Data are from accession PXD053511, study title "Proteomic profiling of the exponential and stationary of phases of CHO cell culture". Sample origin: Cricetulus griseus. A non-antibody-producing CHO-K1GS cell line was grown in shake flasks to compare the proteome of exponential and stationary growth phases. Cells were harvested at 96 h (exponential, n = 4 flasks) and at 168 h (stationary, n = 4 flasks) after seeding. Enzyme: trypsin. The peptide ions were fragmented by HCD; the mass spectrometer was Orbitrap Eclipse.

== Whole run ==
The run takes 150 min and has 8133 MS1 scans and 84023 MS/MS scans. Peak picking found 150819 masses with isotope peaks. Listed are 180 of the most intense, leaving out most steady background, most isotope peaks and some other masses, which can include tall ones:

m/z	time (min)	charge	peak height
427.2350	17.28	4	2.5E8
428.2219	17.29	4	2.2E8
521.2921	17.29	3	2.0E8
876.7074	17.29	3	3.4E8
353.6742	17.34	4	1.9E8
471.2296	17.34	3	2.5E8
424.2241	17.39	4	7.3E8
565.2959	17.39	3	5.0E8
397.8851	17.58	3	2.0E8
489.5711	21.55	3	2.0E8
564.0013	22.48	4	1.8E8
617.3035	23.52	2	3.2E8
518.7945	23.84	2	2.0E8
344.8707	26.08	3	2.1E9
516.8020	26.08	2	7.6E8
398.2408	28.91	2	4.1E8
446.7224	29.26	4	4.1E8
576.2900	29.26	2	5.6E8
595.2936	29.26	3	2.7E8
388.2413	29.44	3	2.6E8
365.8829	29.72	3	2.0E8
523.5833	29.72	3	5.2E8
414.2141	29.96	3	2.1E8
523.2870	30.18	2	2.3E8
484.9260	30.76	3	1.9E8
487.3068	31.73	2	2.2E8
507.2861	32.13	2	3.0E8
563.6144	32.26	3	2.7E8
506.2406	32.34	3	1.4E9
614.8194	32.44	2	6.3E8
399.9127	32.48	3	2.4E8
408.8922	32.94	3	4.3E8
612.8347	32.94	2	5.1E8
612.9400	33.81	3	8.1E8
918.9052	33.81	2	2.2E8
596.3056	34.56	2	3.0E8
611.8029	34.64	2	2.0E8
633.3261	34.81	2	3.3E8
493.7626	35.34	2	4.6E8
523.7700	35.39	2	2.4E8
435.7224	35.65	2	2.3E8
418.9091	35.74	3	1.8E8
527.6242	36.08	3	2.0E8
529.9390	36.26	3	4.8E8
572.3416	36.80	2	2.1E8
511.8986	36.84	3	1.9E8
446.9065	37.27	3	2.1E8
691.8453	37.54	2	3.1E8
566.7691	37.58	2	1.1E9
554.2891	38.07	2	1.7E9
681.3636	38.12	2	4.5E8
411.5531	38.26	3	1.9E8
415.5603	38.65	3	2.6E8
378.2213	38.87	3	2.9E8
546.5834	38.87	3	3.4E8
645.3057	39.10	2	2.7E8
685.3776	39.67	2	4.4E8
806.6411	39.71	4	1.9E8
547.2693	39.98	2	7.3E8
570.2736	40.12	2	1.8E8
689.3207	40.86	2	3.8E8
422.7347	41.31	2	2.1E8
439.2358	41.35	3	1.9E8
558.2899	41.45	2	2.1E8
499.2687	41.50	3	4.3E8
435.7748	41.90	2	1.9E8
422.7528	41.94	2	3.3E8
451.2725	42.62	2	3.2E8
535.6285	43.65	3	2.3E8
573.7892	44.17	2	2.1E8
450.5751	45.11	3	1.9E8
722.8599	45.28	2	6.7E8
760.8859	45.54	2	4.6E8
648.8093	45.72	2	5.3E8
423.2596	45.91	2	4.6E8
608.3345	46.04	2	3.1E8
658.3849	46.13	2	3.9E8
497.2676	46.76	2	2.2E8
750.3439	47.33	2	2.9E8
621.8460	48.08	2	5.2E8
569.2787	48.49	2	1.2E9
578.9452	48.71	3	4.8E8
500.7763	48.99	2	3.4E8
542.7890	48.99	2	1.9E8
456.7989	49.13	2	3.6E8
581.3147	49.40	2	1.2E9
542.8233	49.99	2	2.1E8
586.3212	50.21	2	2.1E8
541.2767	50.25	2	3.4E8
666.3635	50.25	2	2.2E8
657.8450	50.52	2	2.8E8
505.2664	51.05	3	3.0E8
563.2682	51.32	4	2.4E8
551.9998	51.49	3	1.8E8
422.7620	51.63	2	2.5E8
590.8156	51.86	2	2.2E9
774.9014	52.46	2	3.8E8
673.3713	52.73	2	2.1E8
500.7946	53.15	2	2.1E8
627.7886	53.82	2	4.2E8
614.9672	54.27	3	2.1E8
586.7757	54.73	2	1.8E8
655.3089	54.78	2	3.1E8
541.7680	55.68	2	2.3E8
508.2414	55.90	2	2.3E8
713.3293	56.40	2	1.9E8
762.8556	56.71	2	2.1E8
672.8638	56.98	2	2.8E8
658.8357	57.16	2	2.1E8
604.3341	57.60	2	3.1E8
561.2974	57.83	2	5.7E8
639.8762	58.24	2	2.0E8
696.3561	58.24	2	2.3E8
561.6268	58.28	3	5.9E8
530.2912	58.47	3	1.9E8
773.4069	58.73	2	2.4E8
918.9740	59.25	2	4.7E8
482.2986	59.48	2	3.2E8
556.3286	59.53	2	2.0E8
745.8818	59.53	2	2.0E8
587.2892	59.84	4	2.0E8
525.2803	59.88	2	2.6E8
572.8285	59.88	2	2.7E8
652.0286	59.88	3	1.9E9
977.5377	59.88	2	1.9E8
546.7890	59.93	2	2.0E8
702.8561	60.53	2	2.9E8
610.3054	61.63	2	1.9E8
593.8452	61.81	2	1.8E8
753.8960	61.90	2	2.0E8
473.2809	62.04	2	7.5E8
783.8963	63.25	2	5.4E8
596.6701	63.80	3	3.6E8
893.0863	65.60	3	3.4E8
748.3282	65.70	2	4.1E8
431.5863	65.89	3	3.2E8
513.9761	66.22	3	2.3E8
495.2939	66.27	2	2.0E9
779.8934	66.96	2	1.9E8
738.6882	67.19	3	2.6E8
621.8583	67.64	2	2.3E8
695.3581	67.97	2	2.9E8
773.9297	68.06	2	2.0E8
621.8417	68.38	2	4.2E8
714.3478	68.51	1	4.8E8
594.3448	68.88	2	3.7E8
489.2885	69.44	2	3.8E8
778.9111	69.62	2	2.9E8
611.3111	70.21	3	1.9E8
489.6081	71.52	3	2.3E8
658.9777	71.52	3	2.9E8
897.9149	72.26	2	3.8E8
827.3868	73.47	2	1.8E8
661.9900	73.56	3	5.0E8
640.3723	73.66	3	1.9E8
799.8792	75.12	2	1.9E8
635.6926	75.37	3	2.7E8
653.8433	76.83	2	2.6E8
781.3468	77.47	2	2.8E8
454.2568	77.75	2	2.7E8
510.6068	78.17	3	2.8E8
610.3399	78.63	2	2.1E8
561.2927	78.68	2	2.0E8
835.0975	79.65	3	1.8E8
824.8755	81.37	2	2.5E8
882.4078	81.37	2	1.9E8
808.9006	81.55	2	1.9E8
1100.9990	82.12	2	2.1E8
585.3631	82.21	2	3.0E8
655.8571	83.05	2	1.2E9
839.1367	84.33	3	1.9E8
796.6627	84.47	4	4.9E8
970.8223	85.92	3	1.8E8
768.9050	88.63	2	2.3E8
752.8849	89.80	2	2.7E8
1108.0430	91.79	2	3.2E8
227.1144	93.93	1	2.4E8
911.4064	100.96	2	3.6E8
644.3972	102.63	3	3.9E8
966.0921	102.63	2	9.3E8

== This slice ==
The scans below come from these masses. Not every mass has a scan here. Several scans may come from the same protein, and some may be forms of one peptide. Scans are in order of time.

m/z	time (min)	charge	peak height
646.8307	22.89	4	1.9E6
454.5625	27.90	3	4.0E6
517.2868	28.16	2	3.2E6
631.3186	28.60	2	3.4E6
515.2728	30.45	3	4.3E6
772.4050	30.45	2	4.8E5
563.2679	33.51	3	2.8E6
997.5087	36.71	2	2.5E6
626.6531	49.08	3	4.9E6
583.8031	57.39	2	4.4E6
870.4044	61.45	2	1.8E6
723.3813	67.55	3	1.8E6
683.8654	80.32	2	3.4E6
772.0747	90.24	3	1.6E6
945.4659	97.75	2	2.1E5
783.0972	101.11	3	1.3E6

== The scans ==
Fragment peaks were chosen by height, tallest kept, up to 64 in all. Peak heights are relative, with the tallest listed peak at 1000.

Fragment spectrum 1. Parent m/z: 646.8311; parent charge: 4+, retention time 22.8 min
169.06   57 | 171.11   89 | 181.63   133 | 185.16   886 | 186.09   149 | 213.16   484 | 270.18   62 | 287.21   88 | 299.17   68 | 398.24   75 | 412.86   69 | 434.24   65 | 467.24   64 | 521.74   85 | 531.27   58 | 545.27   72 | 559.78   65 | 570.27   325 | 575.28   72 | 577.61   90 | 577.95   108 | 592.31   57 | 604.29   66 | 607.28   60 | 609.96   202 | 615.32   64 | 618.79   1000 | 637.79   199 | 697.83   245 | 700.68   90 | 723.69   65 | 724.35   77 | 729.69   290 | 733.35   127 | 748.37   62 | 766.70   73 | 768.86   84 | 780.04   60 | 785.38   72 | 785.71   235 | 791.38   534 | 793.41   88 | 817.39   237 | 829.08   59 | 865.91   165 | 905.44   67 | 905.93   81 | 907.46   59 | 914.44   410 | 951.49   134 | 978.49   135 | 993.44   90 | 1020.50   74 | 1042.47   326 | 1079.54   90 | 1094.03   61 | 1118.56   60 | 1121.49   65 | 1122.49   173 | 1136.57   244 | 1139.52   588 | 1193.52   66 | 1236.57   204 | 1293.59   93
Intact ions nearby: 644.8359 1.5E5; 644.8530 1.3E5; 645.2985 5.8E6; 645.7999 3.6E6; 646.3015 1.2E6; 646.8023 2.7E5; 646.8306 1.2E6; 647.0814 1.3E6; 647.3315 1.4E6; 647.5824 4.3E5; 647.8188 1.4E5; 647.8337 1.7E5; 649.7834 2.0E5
First choice: VLGQSGSKPPPAATGPPPSNHC(+57.02)ATQK [firm, 99%]
From: Activity-dependent neuroprotector homeobox protein (Adnp, G3HEU6)
Ion assignments: int(LG) (171.11) | a2+ (185.16) | int(GQ) (186.09) | b2+ (213.16) | b3+ (270.18) | int(LGQ) (299.17) | b4+ (398.24) | y11+++ (412.86) | int(PPPAA) (434.24) | y9++ (521.74) | y16+++ (545.27) | y10++ (570.27) | y17+++ (577.61) | y17+++ 13C (577.95) | y5+ (607.28) | y18+++ (609.96) | y11++ (618.79) | y13++ (697.83) | y21+++ (700.68) | y14-H2O++ (724.35) | y22+++ (729.69) | y14++ (733.35) | y15++ (768.86) | y24+++ (791.38) | y16++ (817.39) | y25+++ (829.08) | y17++ (865.91) | y18-H2O++ (905.44) | y18-NH3++ (905.93) | y18++ (914.44) | y19++ (978.49) | y9+ (1042.47) | y22++ (1094.03) | y10-NH3+ (1122.49) | y10+ (1139.52) | y11+ (1236.57) | y12+ (1293.59)

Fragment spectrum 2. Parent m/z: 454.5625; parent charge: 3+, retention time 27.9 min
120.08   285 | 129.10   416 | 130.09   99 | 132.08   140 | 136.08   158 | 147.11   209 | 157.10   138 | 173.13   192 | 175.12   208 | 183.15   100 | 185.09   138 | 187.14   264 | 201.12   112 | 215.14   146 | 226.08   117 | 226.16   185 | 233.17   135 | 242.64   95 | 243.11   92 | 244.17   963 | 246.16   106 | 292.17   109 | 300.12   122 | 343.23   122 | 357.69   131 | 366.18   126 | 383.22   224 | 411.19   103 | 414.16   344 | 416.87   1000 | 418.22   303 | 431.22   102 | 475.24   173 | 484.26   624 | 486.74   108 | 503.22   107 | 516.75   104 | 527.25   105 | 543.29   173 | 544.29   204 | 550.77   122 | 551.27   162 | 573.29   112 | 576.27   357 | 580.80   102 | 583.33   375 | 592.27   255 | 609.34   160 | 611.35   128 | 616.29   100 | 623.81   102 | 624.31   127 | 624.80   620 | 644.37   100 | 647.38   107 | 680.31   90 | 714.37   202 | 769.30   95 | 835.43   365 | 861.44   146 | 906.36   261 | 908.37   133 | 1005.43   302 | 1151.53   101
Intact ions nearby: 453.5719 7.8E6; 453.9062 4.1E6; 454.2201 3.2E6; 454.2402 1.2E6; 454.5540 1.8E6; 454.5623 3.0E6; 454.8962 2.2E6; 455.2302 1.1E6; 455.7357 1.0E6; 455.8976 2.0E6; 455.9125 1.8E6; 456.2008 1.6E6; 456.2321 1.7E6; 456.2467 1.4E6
First choice: IPSDNPEEHVPK [firm, 99%]
From: Activity-dependent neuroprotector homeobox protein (Adnp, G3HEU6)
Ion assignments: y1-H2O+ (129.10) | y1-NH3+ (130.09) | y1+ (147.11) | a2+ (183.15) | y2-H2O+ (226.16) | y2+ (244.17) | int(PSD) (300.12) | y3+ (343.23) | int(EHV) (366.18) | int(PSDN) (414.16) | y11+++ (416.87) | y7++ (418.22) | y8++ (475.24) | b5+ (527.25) | y10++ (576.27) | int(PEEHV) (592.27) | y5+ (609.34) | y11-NH3++ (616.29) | y11++ (624.80) | y7+ (835.43) | y10+ (1151.53)
Apparently also in the isolation window: NQQEFMVTHAR (3+), giving y1+ (175.12) | b2+ (243.11) | y2+ (246.16) | y3+ (383.22) | y4+ (484.26) | y5+ (583.33) | y6+ (714.37) | y7+ (861.44)

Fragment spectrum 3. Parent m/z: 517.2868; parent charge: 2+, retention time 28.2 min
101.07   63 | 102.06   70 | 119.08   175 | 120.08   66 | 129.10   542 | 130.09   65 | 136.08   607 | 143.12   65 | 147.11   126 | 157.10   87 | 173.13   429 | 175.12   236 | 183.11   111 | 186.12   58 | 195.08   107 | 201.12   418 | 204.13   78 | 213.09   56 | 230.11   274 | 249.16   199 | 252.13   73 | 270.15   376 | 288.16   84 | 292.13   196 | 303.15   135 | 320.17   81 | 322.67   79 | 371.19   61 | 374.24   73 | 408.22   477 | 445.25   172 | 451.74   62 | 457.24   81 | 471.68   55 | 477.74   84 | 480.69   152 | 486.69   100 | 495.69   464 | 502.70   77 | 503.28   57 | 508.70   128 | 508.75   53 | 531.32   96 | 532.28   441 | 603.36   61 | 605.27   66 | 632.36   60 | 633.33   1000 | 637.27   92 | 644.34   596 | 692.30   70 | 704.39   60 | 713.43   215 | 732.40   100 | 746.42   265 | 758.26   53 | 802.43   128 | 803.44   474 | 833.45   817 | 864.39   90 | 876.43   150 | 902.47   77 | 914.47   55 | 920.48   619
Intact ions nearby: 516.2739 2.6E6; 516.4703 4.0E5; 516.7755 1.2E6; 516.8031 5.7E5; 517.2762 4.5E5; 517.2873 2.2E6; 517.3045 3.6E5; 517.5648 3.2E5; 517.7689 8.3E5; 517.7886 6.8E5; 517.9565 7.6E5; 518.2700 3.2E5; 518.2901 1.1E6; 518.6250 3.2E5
First choice: ISSLTSGNVR [firm, 99%]
From: Activity-dependent neuroprotector homeobox protein (Adnp, G3HEU6)
Ion assignments: a2+ (173.13) | y1+ (175.12) | b2-H2O+ (183.11) | b2+ (201.12) | b3-H2O+ (270.15) | b3+ (288.16) | y8-H2O++ (408.22) | y4+ (445.25) | y9-H2O++ (451.74) | y5+ (532.28) | y6+ (633.33) | y7+ (746.42) | y8+ (833.45) | y9-H2O+ (902.47) | y9+ (920.48)

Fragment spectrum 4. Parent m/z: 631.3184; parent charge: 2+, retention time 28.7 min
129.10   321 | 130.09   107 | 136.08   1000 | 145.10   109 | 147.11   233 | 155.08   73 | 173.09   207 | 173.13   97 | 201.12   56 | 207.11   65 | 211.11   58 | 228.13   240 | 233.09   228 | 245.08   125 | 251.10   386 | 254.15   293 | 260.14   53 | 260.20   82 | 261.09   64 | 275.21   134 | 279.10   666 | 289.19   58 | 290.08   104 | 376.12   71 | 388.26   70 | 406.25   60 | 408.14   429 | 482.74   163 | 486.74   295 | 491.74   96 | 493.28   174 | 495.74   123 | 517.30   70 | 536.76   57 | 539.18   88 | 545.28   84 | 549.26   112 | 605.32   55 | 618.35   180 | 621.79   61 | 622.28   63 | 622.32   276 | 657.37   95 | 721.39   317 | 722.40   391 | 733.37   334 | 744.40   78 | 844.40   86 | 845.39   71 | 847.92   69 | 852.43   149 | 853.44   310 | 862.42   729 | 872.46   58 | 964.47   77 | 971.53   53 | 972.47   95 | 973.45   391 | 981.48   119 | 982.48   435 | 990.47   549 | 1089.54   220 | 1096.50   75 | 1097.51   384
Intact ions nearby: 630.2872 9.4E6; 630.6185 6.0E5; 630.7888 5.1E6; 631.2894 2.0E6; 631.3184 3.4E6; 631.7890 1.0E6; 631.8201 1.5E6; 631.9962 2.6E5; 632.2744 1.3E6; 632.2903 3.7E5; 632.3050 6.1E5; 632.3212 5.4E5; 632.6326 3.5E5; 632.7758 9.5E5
First choice: ATVQEDTEQLK [firm, 99%]
From: Activity-dependent neuroprotector homeobox protein (Adnp, G3HEU6)
Ion assignments: y1-H2O+ (129.10) | y1-NH3+ (130.09) | a2+ (145.10) | y1+ (147.11) | b2-H2O+ (155.08) | b2+ (173.09) | int(TV-CO) (173.13) | int(TV) (201.12) | int(VQ) (228.13) | int(ED) (245.08) | b3-H2O+ (254.15) | y2+ (260.20) | y3+ (388.26) | y8-H2O++ (486.74) | y8++ (495.74) | y4+ (517.30) | y9-NH3++ (536.76) | y9++ (545.28) | y5+ (618.35) | y6+ (733.37) | y7-H2O+ (844.40) | y7-NH3+ (845.39) | y7+ (862.42) | y8-H2O+ (972.47) | y8-NH3+ (973.45) | y8+ (990.47) | y9+ (1089.54) | b10-H2O+ (1097.51)
Apparently also in the isolation window: YDEMVESMKK (2+), giving y2+ (275.21) | b2+ (279.10) | y3+ (406.25) | b3+ (408.14) | y4+ (493.28) | b4+ (539.18) | y5+ (622.32) | y6+ (721.39) | y7+ (852.43) | y8+ (981.48) | y9+ (1096.50)

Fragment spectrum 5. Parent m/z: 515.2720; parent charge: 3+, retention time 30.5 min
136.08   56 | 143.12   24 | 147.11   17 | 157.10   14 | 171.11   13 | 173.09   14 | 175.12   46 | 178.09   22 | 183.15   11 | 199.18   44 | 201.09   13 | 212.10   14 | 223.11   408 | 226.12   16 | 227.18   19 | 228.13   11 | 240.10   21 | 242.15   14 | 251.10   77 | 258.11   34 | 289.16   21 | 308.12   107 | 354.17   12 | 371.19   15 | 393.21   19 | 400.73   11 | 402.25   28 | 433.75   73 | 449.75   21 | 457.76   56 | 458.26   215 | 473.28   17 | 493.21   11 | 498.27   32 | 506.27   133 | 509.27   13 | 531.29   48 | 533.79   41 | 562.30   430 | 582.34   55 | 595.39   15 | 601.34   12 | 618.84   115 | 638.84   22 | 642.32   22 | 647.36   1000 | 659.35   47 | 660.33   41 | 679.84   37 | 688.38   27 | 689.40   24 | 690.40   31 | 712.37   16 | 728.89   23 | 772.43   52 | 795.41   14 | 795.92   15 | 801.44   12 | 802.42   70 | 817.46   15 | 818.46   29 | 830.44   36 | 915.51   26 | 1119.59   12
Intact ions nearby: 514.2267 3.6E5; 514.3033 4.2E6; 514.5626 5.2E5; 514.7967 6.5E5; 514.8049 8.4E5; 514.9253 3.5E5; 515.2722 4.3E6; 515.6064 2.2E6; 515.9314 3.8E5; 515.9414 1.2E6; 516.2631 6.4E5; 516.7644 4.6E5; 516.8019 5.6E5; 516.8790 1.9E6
First choice: SYGLGAEQRPPAAAR [firm, 99%]
From: Activity-dependent neuroprotector homeobox protein (Adnp, G3HEU6)
Ion assignments: imm(Y) (136.08) | int(GL-CO) (143.12) | int(GL) (171.11) | int(AE-CO) (173.09) | y1+ (175.12) | int(AE) (201.09) | a2+ (223.11) | int(GLG) (228.13) | int(EQ-H2O) (240.10) | int(LGA) (242.15) | b2+ (251.10) | int(EQ) (258.11) | b3+ (308.12) | int(LGAE) (371.19) | y8++ (433.75) | y9++ (498.27) | parent-H2O+++ (509.27) | y10++ (533.79) | y11++ (562.30) | y6+ (582.34) | y12++ (618.84) | y13-NH3++ (638.84) | y13++ (647.36) | y14++ (728.89)
Apparently also in the isolation window: LLNSQGQLR (2+), giving b2+ (227.18) | y4+ (473.28) | y5+ (601.34) | y6+ (688.38) | y7+ (802.42)

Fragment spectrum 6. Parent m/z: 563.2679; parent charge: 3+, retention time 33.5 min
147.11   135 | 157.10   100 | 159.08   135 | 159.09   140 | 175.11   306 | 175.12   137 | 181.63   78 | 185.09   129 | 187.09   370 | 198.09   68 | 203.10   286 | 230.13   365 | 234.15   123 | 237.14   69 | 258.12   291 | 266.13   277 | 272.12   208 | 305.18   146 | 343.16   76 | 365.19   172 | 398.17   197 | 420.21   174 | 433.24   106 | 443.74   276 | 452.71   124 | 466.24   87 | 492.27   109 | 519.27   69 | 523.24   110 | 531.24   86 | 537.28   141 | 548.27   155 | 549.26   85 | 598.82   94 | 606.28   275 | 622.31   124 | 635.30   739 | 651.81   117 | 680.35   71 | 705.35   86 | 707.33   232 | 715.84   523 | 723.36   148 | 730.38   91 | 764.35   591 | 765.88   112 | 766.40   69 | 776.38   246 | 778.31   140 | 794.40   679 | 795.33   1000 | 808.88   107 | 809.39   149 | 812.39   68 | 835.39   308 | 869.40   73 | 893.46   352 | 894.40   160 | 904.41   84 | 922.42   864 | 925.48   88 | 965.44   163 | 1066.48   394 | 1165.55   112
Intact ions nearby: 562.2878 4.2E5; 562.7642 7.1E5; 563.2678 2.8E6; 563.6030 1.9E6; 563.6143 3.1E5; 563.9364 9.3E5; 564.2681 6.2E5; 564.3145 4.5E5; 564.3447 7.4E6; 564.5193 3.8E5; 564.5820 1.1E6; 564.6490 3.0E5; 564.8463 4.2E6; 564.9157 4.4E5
First choice: AWGAHVTAVC(+57.02)SQDASK [firm, 99%]
From: NAD(P)H oxidoreductase RTN4IP1, mitochondrial (Rtn4ip1, G3GXJ0)
Ion assignments: y1+ (147.11) | int(AS) (159.08) | imm(W) (159.09) | a2+ (230.13) | y2+ (234.15) | int(HV) (237.14) | b2+ (258.12) | y5-NH3++ (266.13) | y3+ (305.18) | int(GAHV) (365.19) | y7++ (398.17) | y4+ (420.21) | b5+ (523.24) | y5-NH3+ (531.24) | y5+ (548.27) | b6+ (622.31) | y6+ (635.30) | y12++ (651.81) | b7-H2O+ (705.35) | y14-NH3++ (707.33) | y14++ (715.84) | b7+ (723.36) | a8+ (766.40) | b8-H2O+ (776.38) | y7-NH3+ (778.31) | b8+ (794.40) | y7+ (795.33) | y15++ (808.88) | y15++ 13C (809.39) | b9+ (893.46) | y8+ (894.40) | y9+ (965.44) | y10+ (1066.48) | y11+ (1165.55)

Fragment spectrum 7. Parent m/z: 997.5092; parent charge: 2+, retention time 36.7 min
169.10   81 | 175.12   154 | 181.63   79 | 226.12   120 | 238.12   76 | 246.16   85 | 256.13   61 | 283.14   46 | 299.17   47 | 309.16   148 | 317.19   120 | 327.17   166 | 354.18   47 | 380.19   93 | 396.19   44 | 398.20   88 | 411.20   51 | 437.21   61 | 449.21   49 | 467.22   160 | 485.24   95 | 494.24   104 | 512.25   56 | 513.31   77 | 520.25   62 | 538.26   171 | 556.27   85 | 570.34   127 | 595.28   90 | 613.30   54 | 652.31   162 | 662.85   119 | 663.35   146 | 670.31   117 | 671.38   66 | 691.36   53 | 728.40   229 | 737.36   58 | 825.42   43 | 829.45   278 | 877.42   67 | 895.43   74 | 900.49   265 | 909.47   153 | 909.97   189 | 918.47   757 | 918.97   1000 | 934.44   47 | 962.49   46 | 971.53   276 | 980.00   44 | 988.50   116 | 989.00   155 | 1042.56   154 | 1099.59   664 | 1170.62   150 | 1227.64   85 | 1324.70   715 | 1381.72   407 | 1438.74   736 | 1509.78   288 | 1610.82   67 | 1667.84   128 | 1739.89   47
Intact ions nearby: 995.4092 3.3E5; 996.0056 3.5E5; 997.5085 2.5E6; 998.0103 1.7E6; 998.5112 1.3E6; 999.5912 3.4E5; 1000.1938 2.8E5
First choice: ASPAGTAGGPGAGAAATGTGPVAAR [firm, 99%]
From: Transcription initiation factor TFIID subunit 10 (A0A8C2MDI4)
Ion assignments: int(PA) (169.10) | y1+ (175.12) | int(PAG) (226.12) | b3-H2O+ (238.12) | y2+ (246.16) | b3+ (256.13) | int(AGGP) (283.14) | a4+ (299.17) | b4-H2O+ (309.16) | y3+ (317.19) | b4+ (327.17) | int(PGAGA) (354.18) | int(PAGTA) (398.20) | b6-H2O+ (467.22) | b6+ (485.24) | y5+ (513.31) | b7-H2O+ (538.26) | b7+ (556.27) | y6+ (570.34) | b8-H2O+ (595.28) | b8+ (613.30) | b9-H2O+ (652.31) | y16++ (662.85) | y16++ 13C (663.35) | b9+ (670.31) | y7+ (671.38) | y17++ (691.36) | y8+ (728.40) | y21-H2O++ (825.42) | y9+ (829.45) | b12-H2O+ (877.42) | b12+ (895.43) | y10+ (900.49) | y23-H2O++ (909.47) | y23-H2O++ 13C (909.97) | y23++ (918.47) | y23++ 13C (918.97) | b13-H2O+ (934.44) | y11+ (971.53) | parent-H2O++ (988.50) | parent-H2O++ 13C (989.00) | y12+ (1042.56) | y13+ (1099.59) | y14+ (1170.62) | y15+ (1227.64) | y16+ (1324.70) | y17+ (1381.72) | y18+ (1438.74) | y19+ (1509.78) | y20+ (1610.82) | y21+ (1667.84)

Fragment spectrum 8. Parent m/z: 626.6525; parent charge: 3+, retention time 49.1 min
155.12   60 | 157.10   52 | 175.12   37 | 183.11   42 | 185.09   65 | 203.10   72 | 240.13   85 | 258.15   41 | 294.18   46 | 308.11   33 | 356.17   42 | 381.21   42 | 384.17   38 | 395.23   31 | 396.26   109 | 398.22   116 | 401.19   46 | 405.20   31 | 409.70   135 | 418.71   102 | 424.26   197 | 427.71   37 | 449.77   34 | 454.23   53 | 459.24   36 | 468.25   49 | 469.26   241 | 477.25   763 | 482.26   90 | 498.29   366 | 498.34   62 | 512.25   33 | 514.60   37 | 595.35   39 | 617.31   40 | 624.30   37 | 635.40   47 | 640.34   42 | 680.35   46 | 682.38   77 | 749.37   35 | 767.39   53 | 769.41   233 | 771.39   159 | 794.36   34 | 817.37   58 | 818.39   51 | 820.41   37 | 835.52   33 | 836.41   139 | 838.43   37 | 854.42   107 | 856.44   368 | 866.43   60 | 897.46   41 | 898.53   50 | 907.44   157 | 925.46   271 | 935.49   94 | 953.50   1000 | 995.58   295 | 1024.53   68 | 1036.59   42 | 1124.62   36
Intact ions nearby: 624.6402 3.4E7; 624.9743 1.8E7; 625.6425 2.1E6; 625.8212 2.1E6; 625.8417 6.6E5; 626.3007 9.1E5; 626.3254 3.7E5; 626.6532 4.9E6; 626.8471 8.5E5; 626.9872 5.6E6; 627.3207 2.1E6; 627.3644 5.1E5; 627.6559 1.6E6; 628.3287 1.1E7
First choice: IFHAPNSSAPSSSLSTFK [firm, 99%]
From: Activity-dependent neuroprotector homeobox protein (Adnp, G3HEU6)
Ion assignments: int(PS-CO) (157.10) | int(PS) (185.09) | y2+ (294.18) | int(FHA) (356.17) | y3+ (395.23) | b3+ (398.22) | b8-H2O++ (418.71) | b8++ (427.71) | b9-H2O++ (454.23) | y9-H2O++ (468.25) | b4+ (469.26) | y9++ (477.25) | y4+ (482.26) | y5+ (595.35) | b6+ (680.35) | y6+ (682.38) | b7-H2O+ (749.37) | b7+ (767.39) | y7+ (769.41) | b8-H2O+ (836.41) | y8-H2O+ (838.43) | b8+ (854.42) | y8+ (856.44) | b17++ (866.43) | a9+ (897.46) | b9-H2O+ (907.44) | b9+ (925.46) | y9-H2O+ (935.49) | y9+ (953.50) | y10+ (1024.53)

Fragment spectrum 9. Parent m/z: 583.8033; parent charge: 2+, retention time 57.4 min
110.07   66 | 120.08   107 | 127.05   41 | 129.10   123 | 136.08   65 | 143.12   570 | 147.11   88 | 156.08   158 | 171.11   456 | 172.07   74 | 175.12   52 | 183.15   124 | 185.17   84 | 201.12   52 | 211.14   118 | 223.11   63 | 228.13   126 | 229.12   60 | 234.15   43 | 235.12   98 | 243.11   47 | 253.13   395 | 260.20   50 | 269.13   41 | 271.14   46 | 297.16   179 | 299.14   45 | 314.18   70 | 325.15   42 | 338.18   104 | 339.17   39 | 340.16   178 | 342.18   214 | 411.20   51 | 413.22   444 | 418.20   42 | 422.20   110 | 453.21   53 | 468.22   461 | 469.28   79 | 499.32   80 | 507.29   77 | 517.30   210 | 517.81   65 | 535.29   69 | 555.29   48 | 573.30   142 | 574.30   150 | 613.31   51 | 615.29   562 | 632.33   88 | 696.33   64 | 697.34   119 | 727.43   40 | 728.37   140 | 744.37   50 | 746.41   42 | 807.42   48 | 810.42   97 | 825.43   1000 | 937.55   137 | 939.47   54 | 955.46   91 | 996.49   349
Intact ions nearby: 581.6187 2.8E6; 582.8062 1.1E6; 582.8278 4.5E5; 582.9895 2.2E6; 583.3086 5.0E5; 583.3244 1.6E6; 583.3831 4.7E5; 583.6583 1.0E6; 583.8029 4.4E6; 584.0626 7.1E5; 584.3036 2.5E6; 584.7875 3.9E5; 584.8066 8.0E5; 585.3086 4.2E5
First choice: AVGNPLFGASPH [firm, 99%]
From: Ceramide synthase 5 (Cers5, A0A8C2LR61)
Ion assignments: imm(H) (110.07) | imm(F) (120.08) | a2+ (143.12) | y1+ (156.08) | b2+ (171.11) | int(GN) (172.07) | int(PL-CO) (183.15) | int(PL) (211.14) | b3+ (228.13) | y2-H2O+ (235.12) | y2+ (253.13) | int(GNP) (269.13) | int(VGN) (271.14) | a4+ (314.18) | b4-NH3+ (325.15) | y3+ (340.16) | b4+ (342.18) | y4+ (411.20) | y8++ (413.22) | b5-NH3+ (422.20) | y5+ (468.22) | b6-NH3+ (535.29) | int(PLFGAS) (573.30) | y6+ (615.29) | y7+ (728.37) | y8-H2O+ (807.42) | b9-NH3+ (810.42) | y8+ (825.43) | y9+ (939.47) | y10+ (996.49)
Apparently also in the isolation window: KGSLLIDSSTIDPSVSK (3+), giving y1+ (147.11) | y2+ (234.15) | b5+ (499.32) | y5+ (517.30) | y6+ (632.33) | b7+ (727.43)

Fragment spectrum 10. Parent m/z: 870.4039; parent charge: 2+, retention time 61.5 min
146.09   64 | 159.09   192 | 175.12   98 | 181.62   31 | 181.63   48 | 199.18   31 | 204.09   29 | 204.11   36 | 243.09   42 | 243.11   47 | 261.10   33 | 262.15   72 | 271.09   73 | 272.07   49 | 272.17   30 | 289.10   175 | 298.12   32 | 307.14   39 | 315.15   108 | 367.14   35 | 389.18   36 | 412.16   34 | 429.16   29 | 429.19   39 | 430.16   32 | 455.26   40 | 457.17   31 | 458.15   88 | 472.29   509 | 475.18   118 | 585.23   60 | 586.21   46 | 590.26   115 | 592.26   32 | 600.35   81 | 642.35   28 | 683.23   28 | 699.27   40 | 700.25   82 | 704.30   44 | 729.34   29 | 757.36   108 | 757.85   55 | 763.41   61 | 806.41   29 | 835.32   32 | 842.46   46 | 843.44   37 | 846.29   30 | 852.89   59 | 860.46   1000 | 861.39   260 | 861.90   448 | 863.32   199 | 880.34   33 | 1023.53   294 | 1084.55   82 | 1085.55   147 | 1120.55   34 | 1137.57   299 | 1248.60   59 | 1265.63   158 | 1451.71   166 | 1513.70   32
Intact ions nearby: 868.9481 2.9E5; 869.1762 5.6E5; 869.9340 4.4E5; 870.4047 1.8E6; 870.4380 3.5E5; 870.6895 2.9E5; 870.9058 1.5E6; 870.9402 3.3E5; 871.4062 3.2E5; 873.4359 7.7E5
First choice: QC(+57.02)WQNYPYQPLSR [firm, 99%]
From: Ceramide synthase 5 (Cers5, A0A8C2LR61)
Ion assignments: imm(W) (159.09) | y1+ (175.12) | int(QN) (243.11) | a2+ (261.10) | y2+ (262.15) | b2-H2O+ (271.09) | b2-NH3+ (272.07) | b2+ (289.10) | int(WQ) (315.15) | int(PYQ) (389.18) | int(WQN) (429.19) | y4-NH3+ (455.26) | b3-H2O+ (457.17) | b3-NH3+ (458.15) | y4+ (472.29) | b3+ (475.18) | b4-H2O+ (585.23) | b4-NH3+ (586.21) | int(WQNY) (592.26) | y5+ (600.35) | b5-H2O+ (699.27) | b5-NH3+ (700.25) | y6+ (763.41) | y7-NH3+ (843.44) | y7+ (860.46) | parent-H2O++ (861.39) | parent-H2O++ 13C (861.90) | b6-NH3+ (863.32) | b6+ (880.34) | y8+ (1023.53) | y9-NH3+ (1120.55) | y9+ (1137.57) | y10-NH3+ (1248.60) | y10+ (1265.63) | y11+ (1451.71)

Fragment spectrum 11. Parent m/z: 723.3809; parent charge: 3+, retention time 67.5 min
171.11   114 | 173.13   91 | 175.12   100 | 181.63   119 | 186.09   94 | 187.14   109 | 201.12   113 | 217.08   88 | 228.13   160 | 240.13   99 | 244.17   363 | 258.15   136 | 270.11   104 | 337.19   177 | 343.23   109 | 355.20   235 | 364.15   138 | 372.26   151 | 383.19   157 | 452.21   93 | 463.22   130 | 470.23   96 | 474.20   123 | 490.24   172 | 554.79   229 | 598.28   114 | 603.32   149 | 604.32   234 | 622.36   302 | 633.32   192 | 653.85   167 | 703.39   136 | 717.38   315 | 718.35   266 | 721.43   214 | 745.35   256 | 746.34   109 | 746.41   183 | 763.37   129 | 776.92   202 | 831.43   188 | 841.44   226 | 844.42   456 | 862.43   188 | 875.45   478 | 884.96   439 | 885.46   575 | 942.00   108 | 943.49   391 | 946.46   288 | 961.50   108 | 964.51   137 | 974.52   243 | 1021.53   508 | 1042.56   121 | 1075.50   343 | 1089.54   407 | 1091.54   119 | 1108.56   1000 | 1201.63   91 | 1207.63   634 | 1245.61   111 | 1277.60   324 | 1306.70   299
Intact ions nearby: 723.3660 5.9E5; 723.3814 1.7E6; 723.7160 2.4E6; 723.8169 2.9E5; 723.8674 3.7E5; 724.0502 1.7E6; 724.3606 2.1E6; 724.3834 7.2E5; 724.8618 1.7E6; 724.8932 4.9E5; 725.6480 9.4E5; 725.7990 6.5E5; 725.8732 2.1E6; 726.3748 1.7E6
First choice: QGTLSEFVVVSGNEVSYKPK [firm, 99%]
From: NAD(P)H oxidoreductase RTN4IP1, mitochondrial (Rtn4ip1, G3GXJ0)
Ion assignments: int(LS-CO) (173.13) | b2+ (186.09) | int(LS) (201.12) | int(SE) (217.08) | y2+ (244.17) | b3-NH3+ (270.11) | int(SEF) (364.15) | y3+ (372.26) | b4-NH3+ (383.19) | int(SEFV) (463.22) | b5-NH3+ (470.23) | y10++ (554.79) | b6-H2O+ (598.28) | y11++ (604.32) | y5+ (622.36) | y12++ (653.85) | y13++ (703.39) | parent-H2O+++ (717.38) | y6+ (721.43) | b7-H2O+ (745.35) | b7+ (763.37) | y14++ (776.92) | y15++ (841.44) | b8-H2O+ (844.42) | b8+ (862.43) | y16++ (884.96) | y16++ 13C (885.46) | b9-H2O+ (943.49) | b9+ (961.50) | y8+ (964.51) | y9+ (1021.53) | b10-H2O+ (1042.56) | y10-NH3+ (1091.54) | y10+ (1108.56) | y11+ (1207.63) | y12+ (1306.70)
Apparently also in the isolation window: VAGMDVELTVEER (2+), giving b2+ (171.11) | y1+ (175.12) | b3+ (228.13) | b5+ (474.20) | y5+ (633.32) | y6+ (746.41) | y7+ (875.45) | y8+ (974.52) | y9+ (1089.54) | y11+ (1277.60)

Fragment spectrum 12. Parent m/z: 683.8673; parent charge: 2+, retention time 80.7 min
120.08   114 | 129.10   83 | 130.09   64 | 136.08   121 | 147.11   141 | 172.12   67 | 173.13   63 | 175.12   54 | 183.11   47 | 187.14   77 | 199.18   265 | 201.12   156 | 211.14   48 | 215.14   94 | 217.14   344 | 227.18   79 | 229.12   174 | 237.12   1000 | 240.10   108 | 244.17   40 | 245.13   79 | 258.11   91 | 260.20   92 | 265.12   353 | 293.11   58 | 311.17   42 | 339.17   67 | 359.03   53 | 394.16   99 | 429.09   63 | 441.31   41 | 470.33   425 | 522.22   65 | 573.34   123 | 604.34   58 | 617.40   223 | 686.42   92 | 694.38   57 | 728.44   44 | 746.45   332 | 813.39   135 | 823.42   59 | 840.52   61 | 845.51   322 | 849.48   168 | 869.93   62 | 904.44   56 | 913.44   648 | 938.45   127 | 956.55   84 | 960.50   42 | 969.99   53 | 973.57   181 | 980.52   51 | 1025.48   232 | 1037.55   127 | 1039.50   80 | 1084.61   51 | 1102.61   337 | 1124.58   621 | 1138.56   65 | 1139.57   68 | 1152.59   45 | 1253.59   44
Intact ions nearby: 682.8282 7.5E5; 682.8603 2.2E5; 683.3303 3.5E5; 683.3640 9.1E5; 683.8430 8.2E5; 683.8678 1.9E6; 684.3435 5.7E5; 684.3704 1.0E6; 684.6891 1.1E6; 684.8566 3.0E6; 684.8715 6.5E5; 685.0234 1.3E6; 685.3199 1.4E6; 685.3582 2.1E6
First choice: TYEQVEFPLLK [firm, 99%]
From: Activity-dependent neuroprotector homeobox protein (Adnp, G3HEU6)
Ion assignments: imm(F) (120.08) | y1-H2O+ (129.10) | y1-NH3+ (130.09) | imm(Y) (136.08) | y1+ (147.11) | int(LL-CO) (199.18) | int(VE-CO) (201.12) | int(PL) (211.14) | int(LL) (227.18) | int(VE) (229.12) | a2+ (237.12) | int(EQ-H2O) (240.10) | int(EQ) (258.11) | y2+ (260.20) | b2+ (265.12) | int(YE) (293.11) | b3+ (394.16) | y4+ (470.33) | b4+ (522.22) | y5+ (617.40) | y6-H2O+ (728.44) | y6+ (746.45) | y7+ (845.51) | y8-NH3+ (956.55) | y8+ (973.57) | y9-H2O+ (1084.61) | y9+ (1102.61)
Apparently also in the isolation window: MISGMYLGEIVR (2+), giving y1+ (175.12) | b2+ (245.13) | y5+ (573.34) | y6+ (686.42) | y7+ (849.48) | y8+ (980.52) | y9+ (1037.55) | y10+ (1124.58)

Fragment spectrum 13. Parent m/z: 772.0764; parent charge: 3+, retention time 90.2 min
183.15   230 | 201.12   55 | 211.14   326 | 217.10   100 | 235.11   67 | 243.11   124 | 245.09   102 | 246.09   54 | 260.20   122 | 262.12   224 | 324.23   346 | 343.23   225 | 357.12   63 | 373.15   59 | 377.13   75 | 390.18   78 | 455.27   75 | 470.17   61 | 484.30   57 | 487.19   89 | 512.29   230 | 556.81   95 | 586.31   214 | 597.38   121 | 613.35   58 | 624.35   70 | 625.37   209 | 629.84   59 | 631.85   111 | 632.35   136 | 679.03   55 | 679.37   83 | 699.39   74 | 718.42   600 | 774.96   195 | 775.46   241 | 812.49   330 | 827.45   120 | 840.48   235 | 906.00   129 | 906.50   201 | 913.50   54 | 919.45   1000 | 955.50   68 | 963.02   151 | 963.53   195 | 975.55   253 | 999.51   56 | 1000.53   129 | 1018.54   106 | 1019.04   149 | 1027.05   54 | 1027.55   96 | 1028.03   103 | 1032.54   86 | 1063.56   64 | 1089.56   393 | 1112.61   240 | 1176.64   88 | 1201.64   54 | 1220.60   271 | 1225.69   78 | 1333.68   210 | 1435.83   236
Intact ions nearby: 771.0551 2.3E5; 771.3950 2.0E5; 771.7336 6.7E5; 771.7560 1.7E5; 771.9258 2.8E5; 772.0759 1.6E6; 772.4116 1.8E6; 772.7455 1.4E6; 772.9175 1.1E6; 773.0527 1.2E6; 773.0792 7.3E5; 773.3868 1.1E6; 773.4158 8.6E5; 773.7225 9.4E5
First choice: FNQNMMLPIIHYPNEVIIK [firm, 99%]
From: NAD(P)H oxidoreductase RTN4IP1, mitochondrial (Rtn4ip1, G3GXJ0)
Ion assignments: b2-NH3+ (245.09) | y2+ (260.20) | b2+ (262.12) | int(LPI) (324.23) | b3-NH3+ (373.15) | int(NMM) (377.13) | b3+ (390.18) | int(MLPI) (455.27) | b4-NH3+ (487.19) | y9++ (556.81) | y10++ (613.35) | int(PIIHY) (624.35) | y12++ (718.42) | y13++ (774.96) | y13++ 13C (775.46) | y7+ (812.49) | y14++ (840.48) | y15++ (906.00) | y15++ 13C (906.50) | y16++ (963.02) | y16++ 13C (963.53) | y8+ (975.55) | y17-NH3++ (1018.54) | y17-NH3++ 13C (1019.04) | y17++ (1027.05) | y17++ 13C (1027.55) | y9+ (1112.61) | y10+ (1225.69) | y12+ (1435.83)
Apparently also in the isolation window: DFGPSSQHFLSTSVQLPWQR (3+), giving y4+ (586.31) | y5+ (699.39) | y6+ (827.45) | y10+ (1201.64)

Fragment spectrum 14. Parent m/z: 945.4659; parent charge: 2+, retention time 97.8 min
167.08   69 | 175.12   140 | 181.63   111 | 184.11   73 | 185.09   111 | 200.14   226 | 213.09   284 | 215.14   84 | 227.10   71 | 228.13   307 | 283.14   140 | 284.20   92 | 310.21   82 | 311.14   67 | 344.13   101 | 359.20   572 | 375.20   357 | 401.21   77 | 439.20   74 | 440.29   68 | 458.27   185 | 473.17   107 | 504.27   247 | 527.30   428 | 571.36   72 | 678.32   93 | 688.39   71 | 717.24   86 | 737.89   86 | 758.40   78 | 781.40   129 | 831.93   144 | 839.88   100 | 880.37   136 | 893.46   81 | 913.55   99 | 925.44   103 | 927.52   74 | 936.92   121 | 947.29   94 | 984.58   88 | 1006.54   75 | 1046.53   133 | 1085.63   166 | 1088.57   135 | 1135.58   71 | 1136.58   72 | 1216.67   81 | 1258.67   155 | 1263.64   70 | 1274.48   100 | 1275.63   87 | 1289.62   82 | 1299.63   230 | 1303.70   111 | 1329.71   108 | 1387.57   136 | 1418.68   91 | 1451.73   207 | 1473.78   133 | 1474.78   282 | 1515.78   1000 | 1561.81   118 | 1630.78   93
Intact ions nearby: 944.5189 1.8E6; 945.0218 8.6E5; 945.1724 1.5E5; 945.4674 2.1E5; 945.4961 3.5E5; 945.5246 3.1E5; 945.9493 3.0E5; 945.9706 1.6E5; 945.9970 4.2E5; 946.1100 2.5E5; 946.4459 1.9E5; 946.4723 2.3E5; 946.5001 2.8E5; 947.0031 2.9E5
First choice: YFQPGDEVWAAVPPWK [tentative, 60%]
From: NAD(P)H oxidoreductase RTN4IP1, mitochondrial (Rtn4ip1, G3GXJ0), if the peptide is right
Ion assignments: a2+ (283.14) | b2+ (311.14) | b3+ (439.20) | y4+ (527.30) | y14-H2O++ (781.40) | y13+ (1451.73) | y14-H2O+ (1561.81)

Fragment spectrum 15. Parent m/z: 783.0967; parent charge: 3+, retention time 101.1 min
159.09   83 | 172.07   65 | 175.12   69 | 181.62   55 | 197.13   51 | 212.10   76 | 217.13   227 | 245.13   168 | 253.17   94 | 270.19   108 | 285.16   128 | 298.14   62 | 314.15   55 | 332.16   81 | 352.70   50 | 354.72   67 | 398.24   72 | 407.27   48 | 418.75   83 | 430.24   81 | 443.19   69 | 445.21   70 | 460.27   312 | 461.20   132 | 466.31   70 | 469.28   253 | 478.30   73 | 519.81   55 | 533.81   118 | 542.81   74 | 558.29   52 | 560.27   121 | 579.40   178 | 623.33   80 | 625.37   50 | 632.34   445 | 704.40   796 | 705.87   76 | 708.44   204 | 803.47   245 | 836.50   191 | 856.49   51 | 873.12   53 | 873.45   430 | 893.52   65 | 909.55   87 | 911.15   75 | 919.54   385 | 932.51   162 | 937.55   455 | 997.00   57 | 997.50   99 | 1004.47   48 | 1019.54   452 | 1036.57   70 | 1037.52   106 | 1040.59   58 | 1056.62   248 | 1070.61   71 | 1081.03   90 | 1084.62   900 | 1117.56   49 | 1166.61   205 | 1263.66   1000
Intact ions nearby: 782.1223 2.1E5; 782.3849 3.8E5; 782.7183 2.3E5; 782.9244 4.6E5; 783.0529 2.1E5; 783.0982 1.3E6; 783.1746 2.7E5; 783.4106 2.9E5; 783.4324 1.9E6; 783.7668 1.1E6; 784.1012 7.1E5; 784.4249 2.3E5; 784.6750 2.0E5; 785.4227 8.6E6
First choice: IRPVIEQTFPFSEVPEAFLK [firm, 99%]
From: NAD(P)H oxidoreductase RTN4IP1, mitochondrial (Rtn4ip1, G3GXJ0)
Ion assignments: b3-H2O++ (175.12) | int(PV) (197.13) | int(FP-CO) (217.13) | int(FP) (245.13) | b2-NH3+ (253.17) | b2+ (270.19) | int(PEA) (298.14) | int(PFS-H2O) (314.15) | int(PFS) (332.16) | y6++ (352.70) | b6++ (354.72) | y3+ (407.27) | b7++ (418.75) | int(PEAF) (445.21) | b8-H2O++ (460.27) | int(PFSE) (461.20) | b4+ (466.31) | b8++ (469.28) | y4+ (478.30) | b9-H2O++ (533.81) | b9++ (542.81) | int(PEAFL) (558.29) | int(PFSEV) (560.27) | b5+ (579.40) | y11-H2O++ (623.33) | y11++ (632.34) | y6+ (704.40) | y12++ (705.87) | b6+ (708.44) | y7+ (803.47) | b7+ (836.50) | a8+ (909.55) | b8-H2O+ (919.54) | y8+ (932.51) | b8+ (937.55) | y9+ (1019.54) | a9+ (1056.62) | b9+ (1084.62) | y10+ (1166.61) | y11+ (1263.66)

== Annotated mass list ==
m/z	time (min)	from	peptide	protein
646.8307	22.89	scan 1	VLGQSGSKPPPAATGPPPSNHC(+57.02)ATQK	Adnp
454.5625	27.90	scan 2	IPSDNPEEHVPK	Adnp
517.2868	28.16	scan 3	ISSLTSGNVR	Adnp
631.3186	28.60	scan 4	ATVQEDTEQLK	Adnp
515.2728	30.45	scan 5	SYGLGAEQRPPAAAR	Adnp
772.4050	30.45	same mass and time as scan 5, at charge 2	SYGLGAEQRPPAAAR	Adnp
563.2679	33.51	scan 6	AWGAHVTAVC(+57.02)SQDASK	Rtn4ip1
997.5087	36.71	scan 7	ASPAGTAGGPGAGAAATGTGPVAAR	Transcription initiation factor TFIID subunit 10 (A0A8C2MDI4)
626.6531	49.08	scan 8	IFHAPNSSAPSSSLSTFK	Adnp
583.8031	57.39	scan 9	AVGNPLFGASPH	Cers5
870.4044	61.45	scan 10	QC(+57.02)WQNYPYQPLSR	Cers5
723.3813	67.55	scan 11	QGTLSEFVVVSGNEVSYKPK	Rtn4ip1
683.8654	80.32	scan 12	TYEQVEFPLLK	Adnp
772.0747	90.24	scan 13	FNQNMMLPIIHYPNEVIIK	Rtn4ip1
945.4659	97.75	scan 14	YFQPGDEVWAAVPPWK (uncertain)	Rtn4ip1, if the peptide is right
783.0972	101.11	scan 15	IRPVIEQTFPFSEVPEAFLK	Rtn4ip1

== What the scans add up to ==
- Scans 1, 2, 3, 4, 5, 8 and 12: 7 peptides of Activity-dependent neuroprotector homeobox protein (Adnp, G3HEU6). These scans cover residues 127-144, 287-296, 377-391, 419-444, 717-727, 902-913 and 1017-1027 of its 1102 residues.
- Scans 6, 11, 13 and 15: 4 peptides of NAD(P)H oxidoreductase RTN4IP1, mitochondrial (Rtn4ip1, G3GXJ0). These scans cover residues 60-78, 153-172, 228-243 and 363-382 of its 397 residues. Scan 14 may belong here too.
- Scans 9 and 10: 2 peptides of Ceramide synthase 5 (Cers5, A0A8C2LR61). These scans cover residues 173-185 and 398-409 of its 409 residues.